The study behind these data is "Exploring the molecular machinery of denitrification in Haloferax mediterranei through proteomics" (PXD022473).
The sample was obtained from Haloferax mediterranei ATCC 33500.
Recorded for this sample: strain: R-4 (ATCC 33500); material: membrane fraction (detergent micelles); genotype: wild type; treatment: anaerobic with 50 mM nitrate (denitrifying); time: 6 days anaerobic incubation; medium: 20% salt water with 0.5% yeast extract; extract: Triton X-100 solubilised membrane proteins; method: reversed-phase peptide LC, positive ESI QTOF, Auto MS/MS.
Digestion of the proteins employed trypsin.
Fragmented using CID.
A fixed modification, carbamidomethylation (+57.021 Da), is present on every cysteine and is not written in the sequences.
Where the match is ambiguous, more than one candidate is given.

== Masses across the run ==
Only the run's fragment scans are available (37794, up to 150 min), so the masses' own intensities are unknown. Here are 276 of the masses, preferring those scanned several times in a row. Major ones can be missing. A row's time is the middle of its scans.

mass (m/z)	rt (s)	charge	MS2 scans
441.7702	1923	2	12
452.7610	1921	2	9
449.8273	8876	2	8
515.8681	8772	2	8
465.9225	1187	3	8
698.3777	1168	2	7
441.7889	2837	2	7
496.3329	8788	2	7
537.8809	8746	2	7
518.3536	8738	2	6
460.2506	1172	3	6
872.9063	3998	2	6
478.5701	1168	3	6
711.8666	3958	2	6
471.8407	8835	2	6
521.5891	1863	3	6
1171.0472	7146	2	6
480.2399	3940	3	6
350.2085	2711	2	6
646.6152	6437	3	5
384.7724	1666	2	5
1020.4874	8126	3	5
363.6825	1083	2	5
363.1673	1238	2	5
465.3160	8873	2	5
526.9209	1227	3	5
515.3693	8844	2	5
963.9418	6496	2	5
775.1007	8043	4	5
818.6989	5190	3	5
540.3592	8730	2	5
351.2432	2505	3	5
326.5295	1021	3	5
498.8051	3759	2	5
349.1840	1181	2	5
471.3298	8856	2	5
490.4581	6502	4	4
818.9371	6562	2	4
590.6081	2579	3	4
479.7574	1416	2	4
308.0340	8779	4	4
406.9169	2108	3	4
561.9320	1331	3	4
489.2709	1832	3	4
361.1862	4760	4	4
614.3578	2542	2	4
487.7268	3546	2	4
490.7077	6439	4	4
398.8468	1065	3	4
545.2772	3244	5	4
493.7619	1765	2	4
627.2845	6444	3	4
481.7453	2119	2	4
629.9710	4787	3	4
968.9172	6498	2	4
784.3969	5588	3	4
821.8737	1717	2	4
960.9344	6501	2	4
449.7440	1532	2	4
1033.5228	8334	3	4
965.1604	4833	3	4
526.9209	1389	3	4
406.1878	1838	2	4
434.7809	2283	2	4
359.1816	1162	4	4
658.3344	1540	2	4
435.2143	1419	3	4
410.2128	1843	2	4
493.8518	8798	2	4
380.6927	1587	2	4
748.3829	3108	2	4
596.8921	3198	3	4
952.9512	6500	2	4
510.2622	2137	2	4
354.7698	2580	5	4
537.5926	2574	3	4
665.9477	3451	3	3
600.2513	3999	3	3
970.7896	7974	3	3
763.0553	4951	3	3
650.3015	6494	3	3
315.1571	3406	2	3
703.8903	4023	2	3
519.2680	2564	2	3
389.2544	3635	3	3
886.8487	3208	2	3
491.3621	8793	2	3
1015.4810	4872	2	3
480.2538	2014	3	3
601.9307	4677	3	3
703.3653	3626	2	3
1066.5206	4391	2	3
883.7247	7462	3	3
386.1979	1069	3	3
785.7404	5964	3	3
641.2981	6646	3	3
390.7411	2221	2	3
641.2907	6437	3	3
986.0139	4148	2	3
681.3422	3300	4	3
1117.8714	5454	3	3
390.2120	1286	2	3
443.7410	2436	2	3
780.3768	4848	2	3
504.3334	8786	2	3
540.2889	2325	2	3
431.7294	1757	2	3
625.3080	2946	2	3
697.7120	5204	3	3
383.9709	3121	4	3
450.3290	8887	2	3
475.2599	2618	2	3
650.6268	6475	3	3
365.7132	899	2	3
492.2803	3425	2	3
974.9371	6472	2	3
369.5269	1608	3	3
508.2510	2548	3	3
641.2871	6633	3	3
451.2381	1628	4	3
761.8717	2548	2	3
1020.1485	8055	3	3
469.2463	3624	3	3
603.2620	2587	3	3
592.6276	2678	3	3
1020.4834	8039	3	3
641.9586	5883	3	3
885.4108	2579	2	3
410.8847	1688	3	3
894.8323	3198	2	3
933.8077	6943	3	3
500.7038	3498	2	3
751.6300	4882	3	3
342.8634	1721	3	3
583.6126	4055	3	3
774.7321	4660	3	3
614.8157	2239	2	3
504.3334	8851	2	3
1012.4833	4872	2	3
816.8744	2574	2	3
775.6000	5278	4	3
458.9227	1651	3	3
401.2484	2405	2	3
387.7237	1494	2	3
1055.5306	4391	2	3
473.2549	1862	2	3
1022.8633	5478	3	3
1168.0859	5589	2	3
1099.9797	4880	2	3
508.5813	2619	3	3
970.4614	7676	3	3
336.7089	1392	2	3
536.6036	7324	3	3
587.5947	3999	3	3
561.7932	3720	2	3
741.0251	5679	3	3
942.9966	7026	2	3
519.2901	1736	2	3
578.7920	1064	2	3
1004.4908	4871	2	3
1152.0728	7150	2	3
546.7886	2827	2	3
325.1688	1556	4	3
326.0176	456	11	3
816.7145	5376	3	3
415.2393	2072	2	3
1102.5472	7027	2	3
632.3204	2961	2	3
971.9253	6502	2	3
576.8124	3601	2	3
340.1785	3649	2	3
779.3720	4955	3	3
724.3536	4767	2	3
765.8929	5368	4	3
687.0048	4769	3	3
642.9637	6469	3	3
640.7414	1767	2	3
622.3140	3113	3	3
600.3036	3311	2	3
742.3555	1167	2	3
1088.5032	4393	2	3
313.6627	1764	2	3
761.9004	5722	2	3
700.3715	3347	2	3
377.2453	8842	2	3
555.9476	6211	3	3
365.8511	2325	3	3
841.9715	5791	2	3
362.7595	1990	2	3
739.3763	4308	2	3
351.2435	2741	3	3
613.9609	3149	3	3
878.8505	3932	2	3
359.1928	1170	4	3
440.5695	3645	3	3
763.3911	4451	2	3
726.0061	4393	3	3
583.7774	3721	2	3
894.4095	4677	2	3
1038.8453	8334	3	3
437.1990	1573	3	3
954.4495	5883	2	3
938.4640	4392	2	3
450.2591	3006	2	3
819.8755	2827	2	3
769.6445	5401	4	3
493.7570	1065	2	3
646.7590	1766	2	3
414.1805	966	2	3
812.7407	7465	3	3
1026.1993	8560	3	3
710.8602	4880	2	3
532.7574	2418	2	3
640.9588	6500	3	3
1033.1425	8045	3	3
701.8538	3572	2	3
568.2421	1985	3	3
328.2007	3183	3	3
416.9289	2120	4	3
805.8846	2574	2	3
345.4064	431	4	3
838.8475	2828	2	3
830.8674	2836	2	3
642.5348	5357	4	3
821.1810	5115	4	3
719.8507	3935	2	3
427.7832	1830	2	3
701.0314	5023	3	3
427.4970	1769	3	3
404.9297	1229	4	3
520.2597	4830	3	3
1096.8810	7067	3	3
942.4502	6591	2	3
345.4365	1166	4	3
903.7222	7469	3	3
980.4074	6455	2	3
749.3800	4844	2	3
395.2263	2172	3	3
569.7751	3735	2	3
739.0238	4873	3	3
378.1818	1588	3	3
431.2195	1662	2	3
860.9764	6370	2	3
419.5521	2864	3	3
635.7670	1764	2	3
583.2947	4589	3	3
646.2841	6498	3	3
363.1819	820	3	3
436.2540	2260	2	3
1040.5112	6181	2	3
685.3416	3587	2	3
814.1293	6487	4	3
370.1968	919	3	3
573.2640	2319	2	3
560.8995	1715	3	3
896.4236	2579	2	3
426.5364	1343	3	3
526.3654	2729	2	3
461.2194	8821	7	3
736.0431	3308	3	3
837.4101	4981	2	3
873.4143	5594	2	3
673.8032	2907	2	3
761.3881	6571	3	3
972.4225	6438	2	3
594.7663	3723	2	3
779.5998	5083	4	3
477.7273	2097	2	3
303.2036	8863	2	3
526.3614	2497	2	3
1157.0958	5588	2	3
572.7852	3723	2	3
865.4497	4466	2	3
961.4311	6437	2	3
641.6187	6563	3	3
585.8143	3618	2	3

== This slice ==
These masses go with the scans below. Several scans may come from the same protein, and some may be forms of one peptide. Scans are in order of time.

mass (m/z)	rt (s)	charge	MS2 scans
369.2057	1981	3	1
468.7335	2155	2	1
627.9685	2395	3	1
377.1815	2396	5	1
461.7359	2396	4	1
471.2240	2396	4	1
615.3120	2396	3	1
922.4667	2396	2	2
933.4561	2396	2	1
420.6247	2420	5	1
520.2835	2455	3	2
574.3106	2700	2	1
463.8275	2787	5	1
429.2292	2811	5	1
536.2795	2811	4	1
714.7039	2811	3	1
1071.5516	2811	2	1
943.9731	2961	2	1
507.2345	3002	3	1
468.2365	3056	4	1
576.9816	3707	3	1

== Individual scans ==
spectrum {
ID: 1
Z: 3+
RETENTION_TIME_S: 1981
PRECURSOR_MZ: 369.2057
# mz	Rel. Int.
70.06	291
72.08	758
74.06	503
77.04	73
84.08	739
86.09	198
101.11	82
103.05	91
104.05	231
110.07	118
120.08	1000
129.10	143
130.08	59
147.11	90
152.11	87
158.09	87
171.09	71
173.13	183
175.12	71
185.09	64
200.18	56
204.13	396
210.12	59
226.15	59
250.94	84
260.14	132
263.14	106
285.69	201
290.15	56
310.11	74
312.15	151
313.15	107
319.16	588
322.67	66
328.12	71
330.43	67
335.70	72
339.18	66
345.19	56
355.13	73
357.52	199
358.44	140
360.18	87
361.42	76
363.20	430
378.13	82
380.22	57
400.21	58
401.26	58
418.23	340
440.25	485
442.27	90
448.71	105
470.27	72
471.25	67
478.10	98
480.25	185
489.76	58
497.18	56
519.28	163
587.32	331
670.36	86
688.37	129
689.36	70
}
First choice: KPDVFTVN[Deamidated]GK
Chance of being right: 0.90
Close rivals: none
Protein: Membrane protein (aniA, I3R6M2)
Peak assignments: F immonium (120.08); V immonium (72.08); K-NH3 immonium (84.08); y3+ (319.16); y1++ (74.06); b4+ (440.25); parent-H2O+++ (363.20); y2+ (204.13); y4+ (418.23); b5+ (587.32); P immonium (70.06); b9++ (480.25); y5+ (519.28); int(PDV) (312.15); y5++ (260.14); b6+ (688.37); y1+ (147.11); b6-H2O+ (670.36); b3++ (171.09); b2+ (226.15)

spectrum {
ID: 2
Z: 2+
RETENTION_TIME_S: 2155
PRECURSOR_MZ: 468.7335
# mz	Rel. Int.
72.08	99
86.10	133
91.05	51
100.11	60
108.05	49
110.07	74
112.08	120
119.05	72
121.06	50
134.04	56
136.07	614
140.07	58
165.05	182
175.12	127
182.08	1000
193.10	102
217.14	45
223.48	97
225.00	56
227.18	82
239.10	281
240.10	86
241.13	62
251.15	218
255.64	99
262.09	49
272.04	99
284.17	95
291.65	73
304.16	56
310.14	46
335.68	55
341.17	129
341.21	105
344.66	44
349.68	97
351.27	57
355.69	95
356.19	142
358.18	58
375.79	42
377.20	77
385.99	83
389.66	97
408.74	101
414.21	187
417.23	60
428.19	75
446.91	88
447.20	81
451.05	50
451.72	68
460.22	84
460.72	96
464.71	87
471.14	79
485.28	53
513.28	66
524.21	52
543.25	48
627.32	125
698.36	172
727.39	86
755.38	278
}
First choice: LHYVNAGY
Chance of being right: 0.98
Close rivals: none
Protein: Membrane protein (aniA, I3R6M2)
Peak assignments: y1+ (182.08); Y immonium (136.07); y2+ (239.10); b7+ (755.38); b2+ (251.15); b3+ (414.21); b6+ (698.36); L/I immonium (86.10); b6-NH3++ (341.17); b5+ (627.32); V immonium (72.08); b6++ (349.68); parent-NH3++ isotope (460.72); parent-NH3++ (460.22); H immonium (110.07); b4+ (513.28); y3+ (310.14)

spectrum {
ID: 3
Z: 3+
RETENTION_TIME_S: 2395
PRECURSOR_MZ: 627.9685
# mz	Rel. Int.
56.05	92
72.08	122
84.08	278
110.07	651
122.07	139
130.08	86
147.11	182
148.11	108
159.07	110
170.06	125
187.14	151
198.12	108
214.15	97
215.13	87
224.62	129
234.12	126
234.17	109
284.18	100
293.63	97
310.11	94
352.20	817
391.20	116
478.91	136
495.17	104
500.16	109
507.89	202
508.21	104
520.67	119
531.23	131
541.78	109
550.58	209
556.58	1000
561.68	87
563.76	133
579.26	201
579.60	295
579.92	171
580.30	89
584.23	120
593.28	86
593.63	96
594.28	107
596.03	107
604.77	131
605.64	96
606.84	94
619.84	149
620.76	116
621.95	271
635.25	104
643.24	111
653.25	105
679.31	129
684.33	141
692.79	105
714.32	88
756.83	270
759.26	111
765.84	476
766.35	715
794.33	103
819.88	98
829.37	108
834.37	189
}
First choice: no confident match

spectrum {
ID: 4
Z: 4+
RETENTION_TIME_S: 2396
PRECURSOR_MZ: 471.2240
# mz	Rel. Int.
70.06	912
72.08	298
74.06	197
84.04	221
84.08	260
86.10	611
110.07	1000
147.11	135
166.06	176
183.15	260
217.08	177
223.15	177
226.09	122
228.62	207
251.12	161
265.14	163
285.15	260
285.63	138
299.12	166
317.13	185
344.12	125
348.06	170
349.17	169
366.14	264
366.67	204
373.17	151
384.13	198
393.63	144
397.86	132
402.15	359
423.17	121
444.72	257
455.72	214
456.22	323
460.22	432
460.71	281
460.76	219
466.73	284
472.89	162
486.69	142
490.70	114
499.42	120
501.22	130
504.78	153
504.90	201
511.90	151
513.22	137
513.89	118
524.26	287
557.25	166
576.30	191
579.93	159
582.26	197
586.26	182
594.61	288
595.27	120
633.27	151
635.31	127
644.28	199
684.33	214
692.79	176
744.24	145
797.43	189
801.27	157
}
First choice: no reliable match

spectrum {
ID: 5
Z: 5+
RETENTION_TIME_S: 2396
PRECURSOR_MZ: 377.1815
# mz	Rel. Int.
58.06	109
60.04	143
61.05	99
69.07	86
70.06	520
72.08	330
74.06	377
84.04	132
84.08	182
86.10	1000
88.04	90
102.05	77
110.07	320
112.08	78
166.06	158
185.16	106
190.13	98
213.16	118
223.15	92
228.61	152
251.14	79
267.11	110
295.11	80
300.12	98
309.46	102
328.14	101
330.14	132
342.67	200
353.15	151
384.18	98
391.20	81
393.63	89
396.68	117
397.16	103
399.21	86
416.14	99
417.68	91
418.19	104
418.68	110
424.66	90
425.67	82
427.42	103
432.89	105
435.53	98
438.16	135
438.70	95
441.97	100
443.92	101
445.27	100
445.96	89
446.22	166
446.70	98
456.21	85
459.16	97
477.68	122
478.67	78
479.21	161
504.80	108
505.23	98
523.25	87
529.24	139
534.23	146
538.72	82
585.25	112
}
First choice: unassigned

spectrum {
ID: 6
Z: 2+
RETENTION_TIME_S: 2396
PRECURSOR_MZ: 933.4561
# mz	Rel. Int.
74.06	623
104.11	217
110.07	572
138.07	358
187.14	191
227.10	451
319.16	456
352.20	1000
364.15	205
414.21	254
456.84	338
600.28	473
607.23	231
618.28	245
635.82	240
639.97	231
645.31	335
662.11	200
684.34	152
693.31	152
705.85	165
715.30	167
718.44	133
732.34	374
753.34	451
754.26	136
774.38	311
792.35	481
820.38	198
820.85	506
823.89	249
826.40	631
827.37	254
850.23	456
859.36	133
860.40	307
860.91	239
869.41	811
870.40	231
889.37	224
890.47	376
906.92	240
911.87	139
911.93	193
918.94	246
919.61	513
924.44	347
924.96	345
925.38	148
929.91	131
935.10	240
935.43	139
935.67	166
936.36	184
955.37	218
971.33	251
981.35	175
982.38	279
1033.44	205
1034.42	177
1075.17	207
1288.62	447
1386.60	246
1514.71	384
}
First choice: TLHPEDGSPIIVEHGDK plus a sodium ion in place of a proton (+21.982 Da), site not determined
Chance of being right: 0.90
Close rivals: none
Protein: Membrane protein (aniA, I3R6M2)
Peak assignments: b3+ (352.20); y15++ (826.40); H immonium (110.07); y3+ (319.16); y12+ (1288.62); y14+ (1514.71); parent-H2O++ (924.44); parent-NH3++ (924.96); b14++ (774.38); b16++ (860.40); y12-H2O++ (635.82); a2+ (187.14); b6+ (715.30); b13++ (705.85); y6+ (684.34); b8+ (859.36)

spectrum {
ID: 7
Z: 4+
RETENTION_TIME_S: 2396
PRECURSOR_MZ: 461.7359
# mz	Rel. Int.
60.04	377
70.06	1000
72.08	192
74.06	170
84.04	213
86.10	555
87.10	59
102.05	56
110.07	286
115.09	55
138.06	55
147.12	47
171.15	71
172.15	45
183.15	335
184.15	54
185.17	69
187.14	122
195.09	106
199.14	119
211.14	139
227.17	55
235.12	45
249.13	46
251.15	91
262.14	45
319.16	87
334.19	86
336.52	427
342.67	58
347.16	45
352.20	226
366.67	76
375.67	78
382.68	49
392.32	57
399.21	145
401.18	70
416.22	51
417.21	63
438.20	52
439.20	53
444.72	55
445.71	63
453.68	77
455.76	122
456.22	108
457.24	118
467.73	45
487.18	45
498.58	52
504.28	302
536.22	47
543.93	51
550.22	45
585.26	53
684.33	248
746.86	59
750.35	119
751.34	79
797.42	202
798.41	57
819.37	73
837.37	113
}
Compared with scan 6, the neutral mass is about 21.98 Da lighter. Recurring here: scan 6's b3+, y3+ and y6+. Moved by the same mass: scan 6's b8+ to 837.37.
First choice: TLHPEDGSPIIVEHGDK
Chance of being right: 0.99
Close rivals: none
Protein: Membrane protein (aniA, I3R6M2)
Peak assignments: P immonium (70.06); L/I immonium (86.10); y9+++ (336.52); S immonium (60.04); int(PI-CO) (183.15); y9++ (504.28); H immonium (110.07); y6+ (684.33); b3+ (352.20); E-H2O immonium (84.04); y7+ (797.42); V immonium (72.08); y1++ (74.06); y7++ (399.21); int(PI) (211.14); a2+ (187.14); y8++ (455.76); b7+ (750.35); parent-H2O++++ (457.24); b8+ (837.37); y4+ (456.22); int(HG) (195.09); int(LH) (251.15); y3+ (319.16); b3-H2O+ (334.19); b7++ (375.67); b7-H2O++ (366.67); b8-H2O+ (819.37); L/I immonium isotope (87.10); y14++ (746.86); y6++ (342.67); E immonium (102.05); int(PI-CO) isotope (184.15); y4-NH3+ (439.20); y5+ (585.26); y4-H2O+ (438.20); y15+++ (543.93); y1+ (147.12); y2+ (262.14); int(HP) (235.12)

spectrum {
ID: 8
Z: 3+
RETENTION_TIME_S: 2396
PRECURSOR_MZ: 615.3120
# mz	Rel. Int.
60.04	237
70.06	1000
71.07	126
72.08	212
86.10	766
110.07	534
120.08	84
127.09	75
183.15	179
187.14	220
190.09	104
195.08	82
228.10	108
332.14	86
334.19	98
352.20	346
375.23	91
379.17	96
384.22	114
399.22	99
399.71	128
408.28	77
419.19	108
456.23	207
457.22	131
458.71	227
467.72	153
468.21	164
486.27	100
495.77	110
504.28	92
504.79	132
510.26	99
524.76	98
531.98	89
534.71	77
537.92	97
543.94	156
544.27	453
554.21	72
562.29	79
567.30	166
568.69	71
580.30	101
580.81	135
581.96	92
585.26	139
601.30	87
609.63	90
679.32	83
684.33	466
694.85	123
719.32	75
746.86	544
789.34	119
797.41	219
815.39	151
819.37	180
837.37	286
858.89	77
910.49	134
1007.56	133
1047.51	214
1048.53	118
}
The same neutral mass as scan 7, at another charge and at about the same time. Recurring here: that scan's b8+, y4+, y5+, y6+, y7+, y7++, y9++ and y14++.
First choice: TLHPEDGSPIIVEHGDK
Chance of being right: 0.99
Close rivals: none
Protein: Membrane protein (aniA, I3R6M2)
Peak assignments: P immonium (70.06); L/I immonium (86.10); y14++ (746.86); H immonium (110.07); y6+ (684.33); b3+ (352.20); b8+ (837.37); S immonium (60.04); b9-H2O++ (458.71); a2+ (187.14); y7+ (797.41); b10+ (1047.51); V immonium (72.08); y4+ (456.23); b8-H2O+ (819.37); y11-H2O++ (567.30); b9++ isotope (468.21); b9++ (467.72); y15++ (815.39); y5+ (585.26); b11++ (580.81); y8+ (910.49); y9+ (1007.56); P immonium isotope (71.07); b13++ (694.85); y9-NH3++ (495.77); b8++ (419.19); y7++ (399.22); b3-H2O+ (334.19); y9++ (504.28); parent-NH3+++ (609.63)

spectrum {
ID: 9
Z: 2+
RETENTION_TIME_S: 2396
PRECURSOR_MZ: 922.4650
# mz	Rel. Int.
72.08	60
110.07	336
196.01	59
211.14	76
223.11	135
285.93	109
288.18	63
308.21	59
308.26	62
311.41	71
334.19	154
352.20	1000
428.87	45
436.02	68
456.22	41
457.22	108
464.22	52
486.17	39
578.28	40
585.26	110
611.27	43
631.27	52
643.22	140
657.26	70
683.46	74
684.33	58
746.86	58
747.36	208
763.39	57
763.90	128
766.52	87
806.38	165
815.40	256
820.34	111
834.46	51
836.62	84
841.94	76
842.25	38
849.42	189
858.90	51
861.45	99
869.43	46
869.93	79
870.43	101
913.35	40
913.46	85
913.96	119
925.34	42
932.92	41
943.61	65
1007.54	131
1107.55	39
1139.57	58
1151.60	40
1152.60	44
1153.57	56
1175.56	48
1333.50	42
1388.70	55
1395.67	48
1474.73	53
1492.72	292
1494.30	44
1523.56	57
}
The same neutral mass as scan 7, in a different charge state and at about the same time. Shared peaks include scan 7's b3+, y4+, y5+, y6+ and y14++.
First choice: TLHPEDGSPIIVEHGDK
Chance of being right: 0.99
Close rivals: none
Protein: Membrane protein (aniA, I3R6M2)
Peak assignments: b3+ (352.20); H immonium (110.07); y14+ (1492.72); y15++ (815.40); b16++ (849.42); y15-H2O++ (806.38); b3-H2O+ (334.19); y9+ (1007.54); parent-NH3++ (913.96); y5+ (585.26); parent-H2O++ (913.46); V immonium (72.08); y6+ (684.33); y14++ (746.86); b14++ (763.39); b13+ (1388.70); y14-H2O+ (1474.73); y13+ (1395.67); y11+ isotope (1152.60); y4+ (456.22); y11+ (1151.60)

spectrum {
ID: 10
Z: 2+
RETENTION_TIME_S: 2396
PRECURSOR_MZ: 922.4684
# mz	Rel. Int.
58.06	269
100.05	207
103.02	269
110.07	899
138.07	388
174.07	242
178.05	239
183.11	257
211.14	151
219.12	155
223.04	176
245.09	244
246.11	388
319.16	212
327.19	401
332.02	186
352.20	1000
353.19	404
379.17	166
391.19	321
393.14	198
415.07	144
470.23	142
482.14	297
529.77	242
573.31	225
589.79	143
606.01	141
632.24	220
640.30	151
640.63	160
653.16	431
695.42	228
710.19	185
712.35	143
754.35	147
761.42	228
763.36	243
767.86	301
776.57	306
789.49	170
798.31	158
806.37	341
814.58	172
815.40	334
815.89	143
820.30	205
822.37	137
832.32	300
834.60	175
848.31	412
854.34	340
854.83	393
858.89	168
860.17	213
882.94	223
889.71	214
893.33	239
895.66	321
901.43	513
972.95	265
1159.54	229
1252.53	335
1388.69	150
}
Same precursor as scan 9 and at about the same time. Shared peaks include that scan's b3+, b13+ and y15++.
First choice: TLHPEDGSPIIVEHGDK
Chance of being right: 0.90
Close rivals: none
Protein: Membrane protein (aniA, I3R6M2)
Peak assignments: b3+ (352.20); H immonium (110.07); y15++ (815.40); y3+ (319.16); b13+ (1388.69)

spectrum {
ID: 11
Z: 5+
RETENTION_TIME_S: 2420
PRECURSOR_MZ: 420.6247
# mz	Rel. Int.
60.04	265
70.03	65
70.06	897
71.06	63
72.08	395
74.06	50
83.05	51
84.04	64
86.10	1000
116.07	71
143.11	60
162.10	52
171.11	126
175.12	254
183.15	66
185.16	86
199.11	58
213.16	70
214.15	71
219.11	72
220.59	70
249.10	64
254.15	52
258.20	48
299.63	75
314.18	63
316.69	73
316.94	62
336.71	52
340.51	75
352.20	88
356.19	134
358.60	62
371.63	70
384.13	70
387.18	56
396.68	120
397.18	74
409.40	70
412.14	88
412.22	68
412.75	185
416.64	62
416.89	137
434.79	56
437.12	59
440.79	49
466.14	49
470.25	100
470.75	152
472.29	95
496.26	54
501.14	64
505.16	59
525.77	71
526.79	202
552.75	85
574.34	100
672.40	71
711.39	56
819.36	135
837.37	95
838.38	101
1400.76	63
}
Relative to scan 7, the neutral mass is about 255.17 Da heavier. Recurring here: that scan's b3+ and b8+. Shifted by that mass, divided by the ion's charge: that scan's y3+ to 574.34 (y5+ here), y4+ to 711.39 (y6+ here), y6++ to 470.25 (y8++ here), y7++ to 526.79 (y9++ here).
First choice: TLHPEDGSPIIVEHGDKVR
Chance of being right: 0.90
Close rivals: none
Protein: Membrane protein (aniA, I3R6M2)
Peak assignments: L/I immonium (86.10); P immonium (70.06); V immonium (72.08); S immonium (60.04); y1+ (175.12); y9++ (526.79); b8-H2O+ (819.36); b8+ isotope (838.38); y8++ (470.25); y5+ (574.34); b8+ (837.37); b3+ (352.20); int(IV-CO) (185.16); int(IV) (213.16); E-H2O immonium (84.04); y6+ (711.39)

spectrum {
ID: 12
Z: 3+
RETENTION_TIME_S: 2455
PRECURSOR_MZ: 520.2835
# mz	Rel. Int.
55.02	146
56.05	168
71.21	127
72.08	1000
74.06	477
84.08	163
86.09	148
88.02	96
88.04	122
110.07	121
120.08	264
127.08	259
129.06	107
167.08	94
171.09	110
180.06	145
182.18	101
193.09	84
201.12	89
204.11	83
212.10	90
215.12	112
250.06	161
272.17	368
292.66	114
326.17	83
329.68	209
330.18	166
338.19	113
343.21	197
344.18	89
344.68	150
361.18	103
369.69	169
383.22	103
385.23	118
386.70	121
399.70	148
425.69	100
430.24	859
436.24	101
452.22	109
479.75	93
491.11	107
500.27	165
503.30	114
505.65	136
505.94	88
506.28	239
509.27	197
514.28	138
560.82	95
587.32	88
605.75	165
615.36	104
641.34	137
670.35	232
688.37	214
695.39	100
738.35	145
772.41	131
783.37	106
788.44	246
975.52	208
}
Compared with scan 1, this peptide measures about 453.23 Da heavier. The peaks in common include that scan's b5+ and b6+. Shifted by that mass: that scan's y3+ to 772.41 (y7+ here).
First choice: KPDVFTVNGK[Carbamyl]SAPR
Chance of being right: 0.90
Close rivals: none
Protein: Membrane protein (aniA, I3R6M2)
Peak assignments: V immonium (72.08); y4+ (430.24); T immonium (74.06); y2+ (272.17); F immonium (120.08); b6-H2O+ (670.35); b6+ (688.37); y6++ (329.68); y3+ (343.21); int(K[Carbamyl]SA) (330.18); b6++ (344.68); parent-H2O+++ (514.28); y6-NH3+ (641.34); y7+ (772.41); y5-NH3++ (292.66); y8++ (436.24); b9++ (479.75); b5+ (587.32)

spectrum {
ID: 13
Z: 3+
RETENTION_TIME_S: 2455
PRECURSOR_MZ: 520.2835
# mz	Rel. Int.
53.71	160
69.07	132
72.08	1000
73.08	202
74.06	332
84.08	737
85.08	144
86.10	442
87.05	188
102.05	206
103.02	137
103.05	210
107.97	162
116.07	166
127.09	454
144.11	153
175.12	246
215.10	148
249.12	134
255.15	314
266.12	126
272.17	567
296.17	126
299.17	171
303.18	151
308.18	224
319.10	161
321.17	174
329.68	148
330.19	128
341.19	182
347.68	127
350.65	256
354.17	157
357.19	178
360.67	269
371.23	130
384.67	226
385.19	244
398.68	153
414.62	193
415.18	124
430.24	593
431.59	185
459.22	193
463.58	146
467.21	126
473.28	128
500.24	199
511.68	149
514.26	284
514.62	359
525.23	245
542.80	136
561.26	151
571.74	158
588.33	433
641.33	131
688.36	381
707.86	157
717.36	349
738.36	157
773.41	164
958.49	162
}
First choice: KPDVFTVNGK[Carbamyl]SAPR
Chance of being right: 0.30
Close rivals: K[Carbamyl]PDVFTVNGKSAPR (0.05); another sequence or form (0.65)
Same sequence; the site is what is uncertain.
Protein: Membrane protein (aniA, I3R6M2), if the peptide is right
Peak assignments for the leading candidate: V immonium (72.08); K-NH3 immonium (84.08); y4+ (430.24); y2+ (272.17); b6+ (688.36); T immonium (74.06); y2-NH3+ (255.15); y1+ (175.12); int(PDVF) (459.22); N immonium (87.05); b3+ (341.19); y6-NH3++ (321.17); b9+ (958.49); y6++ (329.68); K-NH3 immonium isotope (85.08); y6-NH3+ (641.33)

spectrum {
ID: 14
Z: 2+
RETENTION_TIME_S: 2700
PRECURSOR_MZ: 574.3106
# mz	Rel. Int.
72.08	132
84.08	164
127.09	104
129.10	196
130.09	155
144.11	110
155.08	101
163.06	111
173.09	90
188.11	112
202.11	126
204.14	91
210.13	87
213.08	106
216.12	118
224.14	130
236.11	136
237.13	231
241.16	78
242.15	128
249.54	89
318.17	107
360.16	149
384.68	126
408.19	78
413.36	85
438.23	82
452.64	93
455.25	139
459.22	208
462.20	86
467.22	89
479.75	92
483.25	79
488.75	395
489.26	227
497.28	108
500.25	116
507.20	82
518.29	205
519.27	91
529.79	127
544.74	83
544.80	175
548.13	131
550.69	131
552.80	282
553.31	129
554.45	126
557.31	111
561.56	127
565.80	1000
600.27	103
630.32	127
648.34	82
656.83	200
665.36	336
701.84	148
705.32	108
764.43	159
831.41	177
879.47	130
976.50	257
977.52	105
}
First choice: K[Carbamyl]PDVFTVNGK
Chance of being right: 0.85
Close rivals: [Carbamyl]-KPDVFTVNGK (0.05)
Same sequence; the site is what is uncertain.
Protein: Membrane protein (aniA, I3R6M2)
Peak assignments for the leading candidate: parent-NH3++ (565.80); y9++ (488.75); y6+ (665.36); y9+ (976.50); int(PDVF) (459.22); y5+ (518.29); y1-H2O+ (129.10); K-NH3 immonium (84.08); y7+ (764.43); y1-NH3+ (130.09); V immonium (72.08); y8+ (879.47); b5+ (630.32); a1+ (144.11); y9-H2O++ (479.75); y2+ (204.14); y6-NH3+ (648.34); b4+ (483.25); a2+ (241.16)

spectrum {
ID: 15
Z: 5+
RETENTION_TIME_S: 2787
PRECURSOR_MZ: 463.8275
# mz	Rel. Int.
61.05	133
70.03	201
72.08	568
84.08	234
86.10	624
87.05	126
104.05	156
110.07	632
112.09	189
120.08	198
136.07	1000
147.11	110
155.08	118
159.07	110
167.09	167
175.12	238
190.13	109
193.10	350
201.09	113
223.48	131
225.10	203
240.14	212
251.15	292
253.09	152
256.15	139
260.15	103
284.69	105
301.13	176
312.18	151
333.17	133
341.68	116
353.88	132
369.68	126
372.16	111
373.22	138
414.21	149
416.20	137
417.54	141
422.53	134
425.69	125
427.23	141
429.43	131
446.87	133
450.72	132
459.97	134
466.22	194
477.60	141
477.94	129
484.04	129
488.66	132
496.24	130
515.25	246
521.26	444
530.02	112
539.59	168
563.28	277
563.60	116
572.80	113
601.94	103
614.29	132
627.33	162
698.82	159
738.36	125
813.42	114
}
First choice: LHYVNAGYMSHPMHIHNHR via the M+1 peak
Chance of being right: 0.98
Close rivals: none
Protein: Membrane protein (aniA, I3R6M2)
Peak assignments: Y immonium (136.07); H immonium (110.07); L/I immonium (86.10); V immonium (72.08); y8++ (521.26); b2+ (251.15); y4+ (563.28); y1+ (175.12); int(SH) (225.10); y11+++ (466.22); R-NH3 immonium (112.09); int(HY) (301.13); y13+++ (539.59); b5+ (627.33); y11++ (698.82); y2+ (312.18); b3+ (414.21); y10+++ (422.53); b8-H2O++ (450.72); b7-NH3++ (369.68); b7-NH3+ (738.36); y6+ (813.42)

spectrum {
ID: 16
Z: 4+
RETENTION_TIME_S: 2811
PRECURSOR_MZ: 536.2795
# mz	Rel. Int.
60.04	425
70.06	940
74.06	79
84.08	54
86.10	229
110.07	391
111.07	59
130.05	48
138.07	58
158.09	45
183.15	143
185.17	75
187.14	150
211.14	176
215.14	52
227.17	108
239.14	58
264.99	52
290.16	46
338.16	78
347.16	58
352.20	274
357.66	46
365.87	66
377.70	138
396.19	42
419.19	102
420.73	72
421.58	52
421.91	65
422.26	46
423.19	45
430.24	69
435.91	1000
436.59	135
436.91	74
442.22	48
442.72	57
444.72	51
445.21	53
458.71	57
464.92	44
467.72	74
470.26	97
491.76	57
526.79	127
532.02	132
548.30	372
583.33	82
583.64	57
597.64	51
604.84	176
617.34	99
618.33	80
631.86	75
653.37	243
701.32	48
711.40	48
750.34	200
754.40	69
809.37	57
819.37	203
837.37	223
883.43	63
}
Relative to scan 11, this peptide measures about 43.00 Da heavier. Recurring here: that scan's b3+ and b8+. Shifted by that mass, divided by the ion's charge: scan 11's y5+ to 617.34, y6+ to 754.40, y8++ to 491.76, y9++ to 548.30.
First choice: TLHPEDGSPIIVEHGDK[Carbamyl]VR
Chance of being right: 0.85
Close rivals: another sequence or form (0.15)
Protein: Membrane protein (aniA, I3R6M2)
Peak assignments: y11+++ (435.91); P immonium (70.06); S immonium (60.04); H immonium (110.07); y9++ (548.30); b3+ (352.20); y11++ (653.37); L/I immonium (86.10); b8+ (837.37); b8-H2O+ (819.37); b7+ (750.34); int(PI) (211.14); y10++ (604.84); a2+ (187.14); int(PI-CO) (183.15); y6++ (377.70); parent-NH3++++ (532.02); b8++ (419.19); y5+ (617.34); a1+ (74.06); b6-H2O++ (338.16); b9++ (467.72); y6+ (754.40); y9+++ (365.87); y7+ (883.43); b6++ (347.16); b9-H2O++ (458.71); y8++ (491.76); b2+ (215.14); y16+++ (597.64); y7++ (442.22); y1-NH3+ (158.09); y12+++ (464.92)

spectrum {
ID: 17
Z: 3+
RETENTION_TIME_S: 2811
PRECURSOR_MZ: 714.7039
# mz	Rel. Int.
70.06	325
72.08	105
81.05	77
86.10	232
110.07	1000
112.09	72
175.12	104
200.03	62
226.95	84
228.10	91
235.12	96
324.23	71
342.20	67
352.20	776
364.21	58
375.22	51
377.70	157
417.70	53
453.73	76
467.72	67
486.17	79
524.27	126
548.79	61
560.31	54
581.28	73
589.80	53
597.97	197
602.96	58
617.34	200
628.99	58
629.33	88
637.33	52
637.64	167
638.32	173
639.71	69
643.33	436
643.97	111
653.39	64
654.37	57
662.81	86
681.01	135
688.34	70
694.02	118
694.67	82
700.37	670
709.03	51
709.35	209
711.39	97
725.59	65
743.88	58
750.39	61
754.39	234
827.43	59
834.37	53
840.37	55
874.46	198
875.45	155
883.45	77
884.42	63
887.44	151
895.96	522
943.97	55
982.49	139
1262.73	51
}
Same neutral mass as scan 16, in a different charge state and at about the same time. The peaks in common include that scan's b3+, b9++, y5+, y6+, y6++ and y7+.
First choice: TLHPEDGSPIIVEHGDK[Carbamyl]VR
Chance of being right: 0.80
Close rivals: another sequence or form (0.20)
Protein: Membrane protein (aniA, I3R6M2), if the peptide is right
Peak assignments: H immonium (110.07); b3+ (352.20); y16++ (895.96); y17+++ (643.33); P immonium (70.06); y6+ (754.39); L/I immonium (86.10); y5+ (617.34); y6++ (377.70); y16-NH3++ (887.44); y8+ (982.49); b10++ (524.27); V immonium (72.08); y1+ (175.12); int(HP) (235.12); y7+ (883.45); R-NH3 immonium (112.09); int(PII) (324.23); int(IVE) (342.20); b9++ (467.72); y4+ (560.31); parent-NH3+++ (709.03)

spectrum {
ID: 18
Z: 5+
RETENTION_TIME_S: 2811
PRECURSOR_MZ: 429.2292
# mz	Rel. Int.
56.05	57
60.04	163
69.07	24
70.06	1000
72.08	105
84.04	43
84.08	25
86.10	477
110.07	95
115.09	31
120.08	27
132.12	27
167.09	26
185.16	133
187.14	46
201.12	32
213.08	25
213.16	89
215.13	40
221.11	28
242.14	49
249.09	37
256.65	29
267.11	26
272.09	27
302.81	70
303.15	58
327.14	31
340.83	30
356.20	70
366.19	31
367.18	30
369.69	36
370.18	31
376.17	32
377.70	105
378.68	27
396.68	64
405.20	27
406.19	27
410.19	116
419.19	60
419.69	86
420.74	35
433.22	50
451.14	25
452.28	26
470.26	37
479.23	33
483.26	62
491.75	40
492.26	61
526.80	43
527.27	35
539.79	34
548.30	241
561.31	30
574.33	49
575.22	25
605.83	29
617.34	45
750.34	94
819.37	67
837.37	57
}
First choice: TLHPEDGSPIIVEHGDK[Carbamyl]VR
Chance of being right: 0.35
Close rivals: another sequence or form (0.65)
Protein: Membrane protein (aniA, I3R6M2), if the peptide is right
Peak assignments: P immonium (70.06); L/I immonium (86.10); y9++ (548.30); S immonium (60.04); b8-H2O++ (410.19); V immonium (72.08); y6++ (377.70); H immonium (110.07); b7+ (750.34); b8-H2O+ (819.37); b8++ (419.19); b8+ (837.37); y7-H2O++ (433.22); a2+ (187.14); y5+ (617.34); E-H2O immonium (84.04); b2+ (215.13); y8++ (491.75); y9-NH3++ (539.79)

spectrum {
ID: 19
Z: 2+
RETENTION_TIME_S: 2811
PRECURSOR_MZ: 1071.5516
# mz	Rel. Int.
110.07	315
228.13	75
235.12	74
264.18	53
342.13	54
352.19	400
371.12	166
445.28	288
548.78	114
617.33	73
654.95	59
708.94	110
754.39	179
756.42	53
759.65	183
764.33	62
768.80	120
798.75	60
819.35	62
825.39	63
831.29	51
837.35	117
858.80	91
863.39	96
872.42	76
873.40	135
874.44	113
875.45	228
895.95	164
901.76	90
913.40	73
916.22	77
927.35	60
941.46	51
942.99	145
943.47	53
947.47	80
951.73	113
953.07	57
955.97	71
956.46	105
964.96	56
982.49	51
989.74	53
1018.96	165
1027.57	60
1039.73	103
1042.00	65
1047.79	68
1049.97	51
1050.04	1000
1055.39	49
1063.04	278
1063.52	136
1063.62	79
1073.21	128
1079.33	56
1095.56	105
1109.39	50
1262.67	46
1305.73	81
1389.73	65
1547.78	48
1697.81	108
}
First choice: TLHPEDGSPIIVEHGDK[Carbamyl]VR
Chance of being right: 0.40
Close rivals: another sequence or form (0.60)
Protein: Membrane protein (aniA, I3R6M2), if the peptide is right
Peak assignments: b3+ (352.19); H immonium (110.07); y3+ (445.28); parent-NH3++ (1063.04); y6+ (754.39); y16++ (895.95); b16+ (1697.81); y11+ (1305.73); y5+ (617.33); y17-NH3++ (955.97); b8-H2O+ (819.35); int(PED) (342.13); y8+ (982.49); y14-NH3+ (1547.78)

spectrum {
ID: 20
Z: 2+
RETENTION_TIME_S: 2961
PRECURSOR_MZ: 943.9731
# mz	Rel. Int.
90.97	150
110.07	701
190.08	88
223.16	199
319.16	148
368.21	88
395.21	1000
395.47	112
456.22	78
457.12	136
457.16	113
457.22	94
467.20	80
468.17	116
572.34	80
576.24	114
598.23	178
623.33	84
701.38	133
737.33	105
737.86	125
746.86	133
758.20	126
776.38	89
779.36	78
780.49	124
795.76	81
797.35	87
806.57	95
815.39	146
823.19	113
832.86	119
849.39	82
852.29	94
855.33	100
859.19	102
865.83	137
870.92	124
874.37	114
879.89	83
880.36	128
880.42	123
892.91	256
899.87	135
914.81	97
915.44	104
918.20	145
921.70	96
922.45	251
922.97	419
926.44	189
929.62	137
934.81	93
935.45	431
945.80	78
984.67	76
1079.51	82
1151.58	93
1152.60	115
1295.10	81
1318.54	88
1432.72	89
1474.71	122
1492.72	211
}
First choice: [Carbamyl]-TLHPEDGSPIIVEHGDK
Chance of being right: 0.35
Close rivals: another sequence or form (0.65)
Protein: Membrane protein (aniA, I3R6M2), if the peptide is right
Peak assignments: b3+ (395.21); H immonium (110.07); parent-NH3++ (935.45); y14+ (1492.72); y3+ (319.16); y15++ (815.39); y14++ (746.86); b8+ (880.36); y14-H2O++ (737.86); b16++ (870.92); y14-H2O+ (1474.71); y4+ (456.22)

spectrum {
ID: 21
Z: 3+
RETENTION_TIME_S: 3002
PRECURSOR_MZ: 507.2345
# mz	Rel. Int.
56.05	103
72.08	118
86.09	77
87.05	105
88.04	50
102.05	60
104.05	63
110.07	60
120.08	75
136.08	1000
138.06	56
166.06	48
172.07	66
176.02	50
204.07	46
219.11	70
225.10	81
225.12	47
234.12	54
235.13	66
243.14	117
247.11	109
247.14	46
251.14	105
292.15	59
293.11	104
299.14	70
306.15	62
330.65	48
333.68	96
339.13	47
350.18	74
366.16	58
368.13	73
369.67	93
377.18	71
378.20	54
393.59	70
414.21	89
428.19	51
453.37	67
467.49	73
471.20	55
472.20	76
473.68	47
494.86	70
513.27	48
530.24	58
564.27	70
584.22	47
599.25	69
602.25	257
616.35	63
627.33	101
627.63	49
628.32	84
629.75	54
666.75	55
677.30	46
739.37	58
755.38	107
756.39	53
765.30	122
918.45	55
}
Relative to scan 2, this peptide measures about 583.23 Da heavier. Recurring here: that scan's b3+, b4+, b5+ and b7+. Shifted by that mass: that scan's y1+ to 765.30 (y6+ here).
First choice: LHYVNAGYMSHPM
Chance of being right: 0.99
Close rivals: none
Protein: Membrane protein (aniA, I3R6M2)
Peak assignments: Y immonium (136.08); y5+ (602.25); y6+ (765.30); V immonium (72.08); y2+ (247.11); b7+ (755.38); b5+ (627.33); b3+ (414.21); int(SH) (225.10); L/I immonium (86.09); int(YVN) (377.18); M immonium (104.05); H immonium (110.07); y3-H2O+ (366.16); b8+ (918.45); y4+ (471.20); b7++ (378.20); b4+ (513.27); y5-H2O+ (584.22); b12-NH3++ (677.30)

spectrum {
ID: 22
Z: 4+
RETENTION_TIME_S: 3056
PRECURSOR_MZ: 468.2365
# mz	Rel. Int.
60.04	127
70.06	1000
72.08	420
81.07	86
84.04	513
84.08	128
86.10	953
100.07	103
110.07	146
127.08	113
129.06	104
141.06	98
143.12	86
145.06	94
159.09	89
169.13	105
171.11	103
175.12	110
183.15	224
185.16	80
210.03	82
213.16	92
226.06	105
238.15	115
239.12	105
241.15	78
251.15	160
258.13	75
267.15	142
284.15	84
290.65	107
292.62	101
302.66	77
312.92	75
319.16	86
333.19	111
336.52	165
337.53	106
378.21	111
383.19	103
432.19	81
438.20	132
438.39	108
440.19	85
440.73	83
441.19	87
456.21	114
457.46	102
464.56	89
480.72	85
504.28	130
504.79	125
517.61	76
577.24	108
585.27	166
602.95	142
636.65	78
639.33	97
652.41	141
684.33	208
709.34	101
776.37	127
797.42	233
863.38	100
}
Against scan 9, this peptide measures about 26.00 Da heavier. The peaks in common include that scan's y4+, y5+ and y6+. Shifted by that mass: that scan's b3+ to 378.21.
First choice: [Delta:H(2)C(2)]-TLHPEDGSPIIVEHGDK
Chance of being right: 0.80
Close rivals: another sequence or form (0.20)
Protein: Membrane protein (aniA, I3R6M2), if the peptide is right
Peak assignments: P immonium (70.06); L/I immonium (86.10); E-H2O immonium (84.04); V immonium (72.08); y7+ (797.42); y6+ (684.33); y5+ (585.27); y9+++ (336.52); int(LH) (251.15); H immonium (110.07); y4-H2O+ (438.20); y9++ (504.28); K-NH3 immonium (84.08); S immonium (60.04); b7+ (776.37); y4+ (456.21); b3+ (378.21); b8+ (863.38); a2+ (213.16); y3+ (319.16); b9++ (480.72); b8++ (432.19); b2+ (241.15); b5++ (302.66)

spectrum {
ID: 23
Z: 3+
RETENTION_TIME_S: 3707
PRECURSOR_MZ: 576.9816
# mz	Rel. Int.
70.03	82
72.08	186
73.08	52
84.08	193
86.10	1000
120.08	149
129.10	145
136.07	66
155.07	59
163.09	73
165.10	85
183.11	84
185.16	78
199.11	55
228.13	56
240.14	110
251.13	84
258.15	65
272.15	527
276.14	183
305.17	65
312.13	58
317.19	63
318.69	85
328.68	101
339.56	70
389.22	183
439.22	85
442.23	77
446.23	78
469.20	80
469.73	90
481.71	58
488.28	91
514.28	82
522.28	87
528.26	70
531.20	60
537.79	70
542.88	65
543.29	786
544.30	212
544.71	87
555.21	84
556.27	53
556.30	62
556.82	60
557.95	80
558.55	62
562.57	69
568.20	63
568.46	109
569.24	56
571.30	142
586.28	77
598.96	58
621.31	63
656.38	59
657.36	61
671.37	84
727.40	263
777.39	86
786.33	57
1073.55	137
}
First choice: FQLVEKDGGVIPEAAR
Chance of being right: 0.90
Close rivals: none
Protein: Membrane protein (aniA, I3R6M2)
Peak assignments: L/I immonium (86.10); y5+ (543.29); y5++ (272.15); y14++ (727.40); K-NH3 immonium (84.08); V immonium (72.08); b3+ (389.22); b2+ (276.14); F immonium (120.08); parent-NH3+++ (571.30); b10+ (1073.55); int(EK-H2O) (240.14); y4+ (446.23); int(EK) (258.15); y3+ (317.19); y11++ (556.82); y6+ (656.38)

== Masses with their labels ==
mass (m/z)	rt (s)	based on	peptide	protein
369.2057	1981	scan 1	KPDVFTVN[Deamidated]GK	aniA
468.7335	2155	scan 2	LHYVNAGY	aniA
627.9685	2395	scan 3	unlabelled	-
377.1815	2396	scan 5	unlabelled	-
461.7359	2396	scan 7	TLHPEDGSPIIVEHGDK	aniA
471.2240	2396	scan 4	unlabelled	-
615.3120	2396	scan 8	TLHPEDGSPIIVEHGDK	aniA
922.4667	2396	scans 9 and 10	TLHPEDGSPIIVEHGDK	aniA
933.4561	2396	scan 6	TLHPEDGSPIIVEHGDK + a sodium ion in place of a proton (+21.982 Da) (site open)	aniA
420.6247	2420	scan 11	TLHPEDGSPIIVEHGDKVR	aniA
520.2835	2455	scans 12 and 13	KPDVFTVNGK[Carbamyl]SAPR	aniA
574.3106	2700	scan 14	K[Carbamyl]PDVFTVNGK (site uncertain)	aniA
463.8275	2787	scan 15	LHYVNAGYMSHPMHIHNHR via the M+1 peak	aniA
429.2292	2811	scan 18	TLHPEDGSPIIVEHGDK[Carbamyl]VR (only a guess)	aniA, if the peptide is right
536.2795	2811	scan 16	TLHPEDGSPIIVEHGDK[Carbamyl]VR	aniA
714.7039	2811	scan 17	TLHPEDGSPIIVEHGDK[Carbamyl]VR (uncertain)	aniA, if the peptide is right
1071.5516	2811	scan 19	TLHPEDGSPIIVEHGDK[Carbamyl]VR (only a guess)	aniA, if the peptide is right
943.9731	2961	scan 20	[Carbamyl]-TLHPEDGSPIIVEHGDK (only a guess)	aniA, if the peptide is right
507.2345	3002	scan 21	LHYVNAGYMSHPM	aniA
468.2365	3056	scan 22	[Delta:H(2)C(2)]-TLHPEDGSPIIVEHGDK (uncertain)	aniA, if the peptide is right
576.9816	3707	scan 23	FQLVEKDGGVIPEAAR	aniA

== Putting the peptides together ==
- Scans 1, 2, 6, 7, 8, 9, 10, 11, 12, 14, 15, 16, 21 and 23: 8 peptides of Membrane protein (aniA, I3R6M2). These scans cover residues 245-312 of its 386 residues. Scans 13, 17, 18, 19, 20 and 22 may belong here too.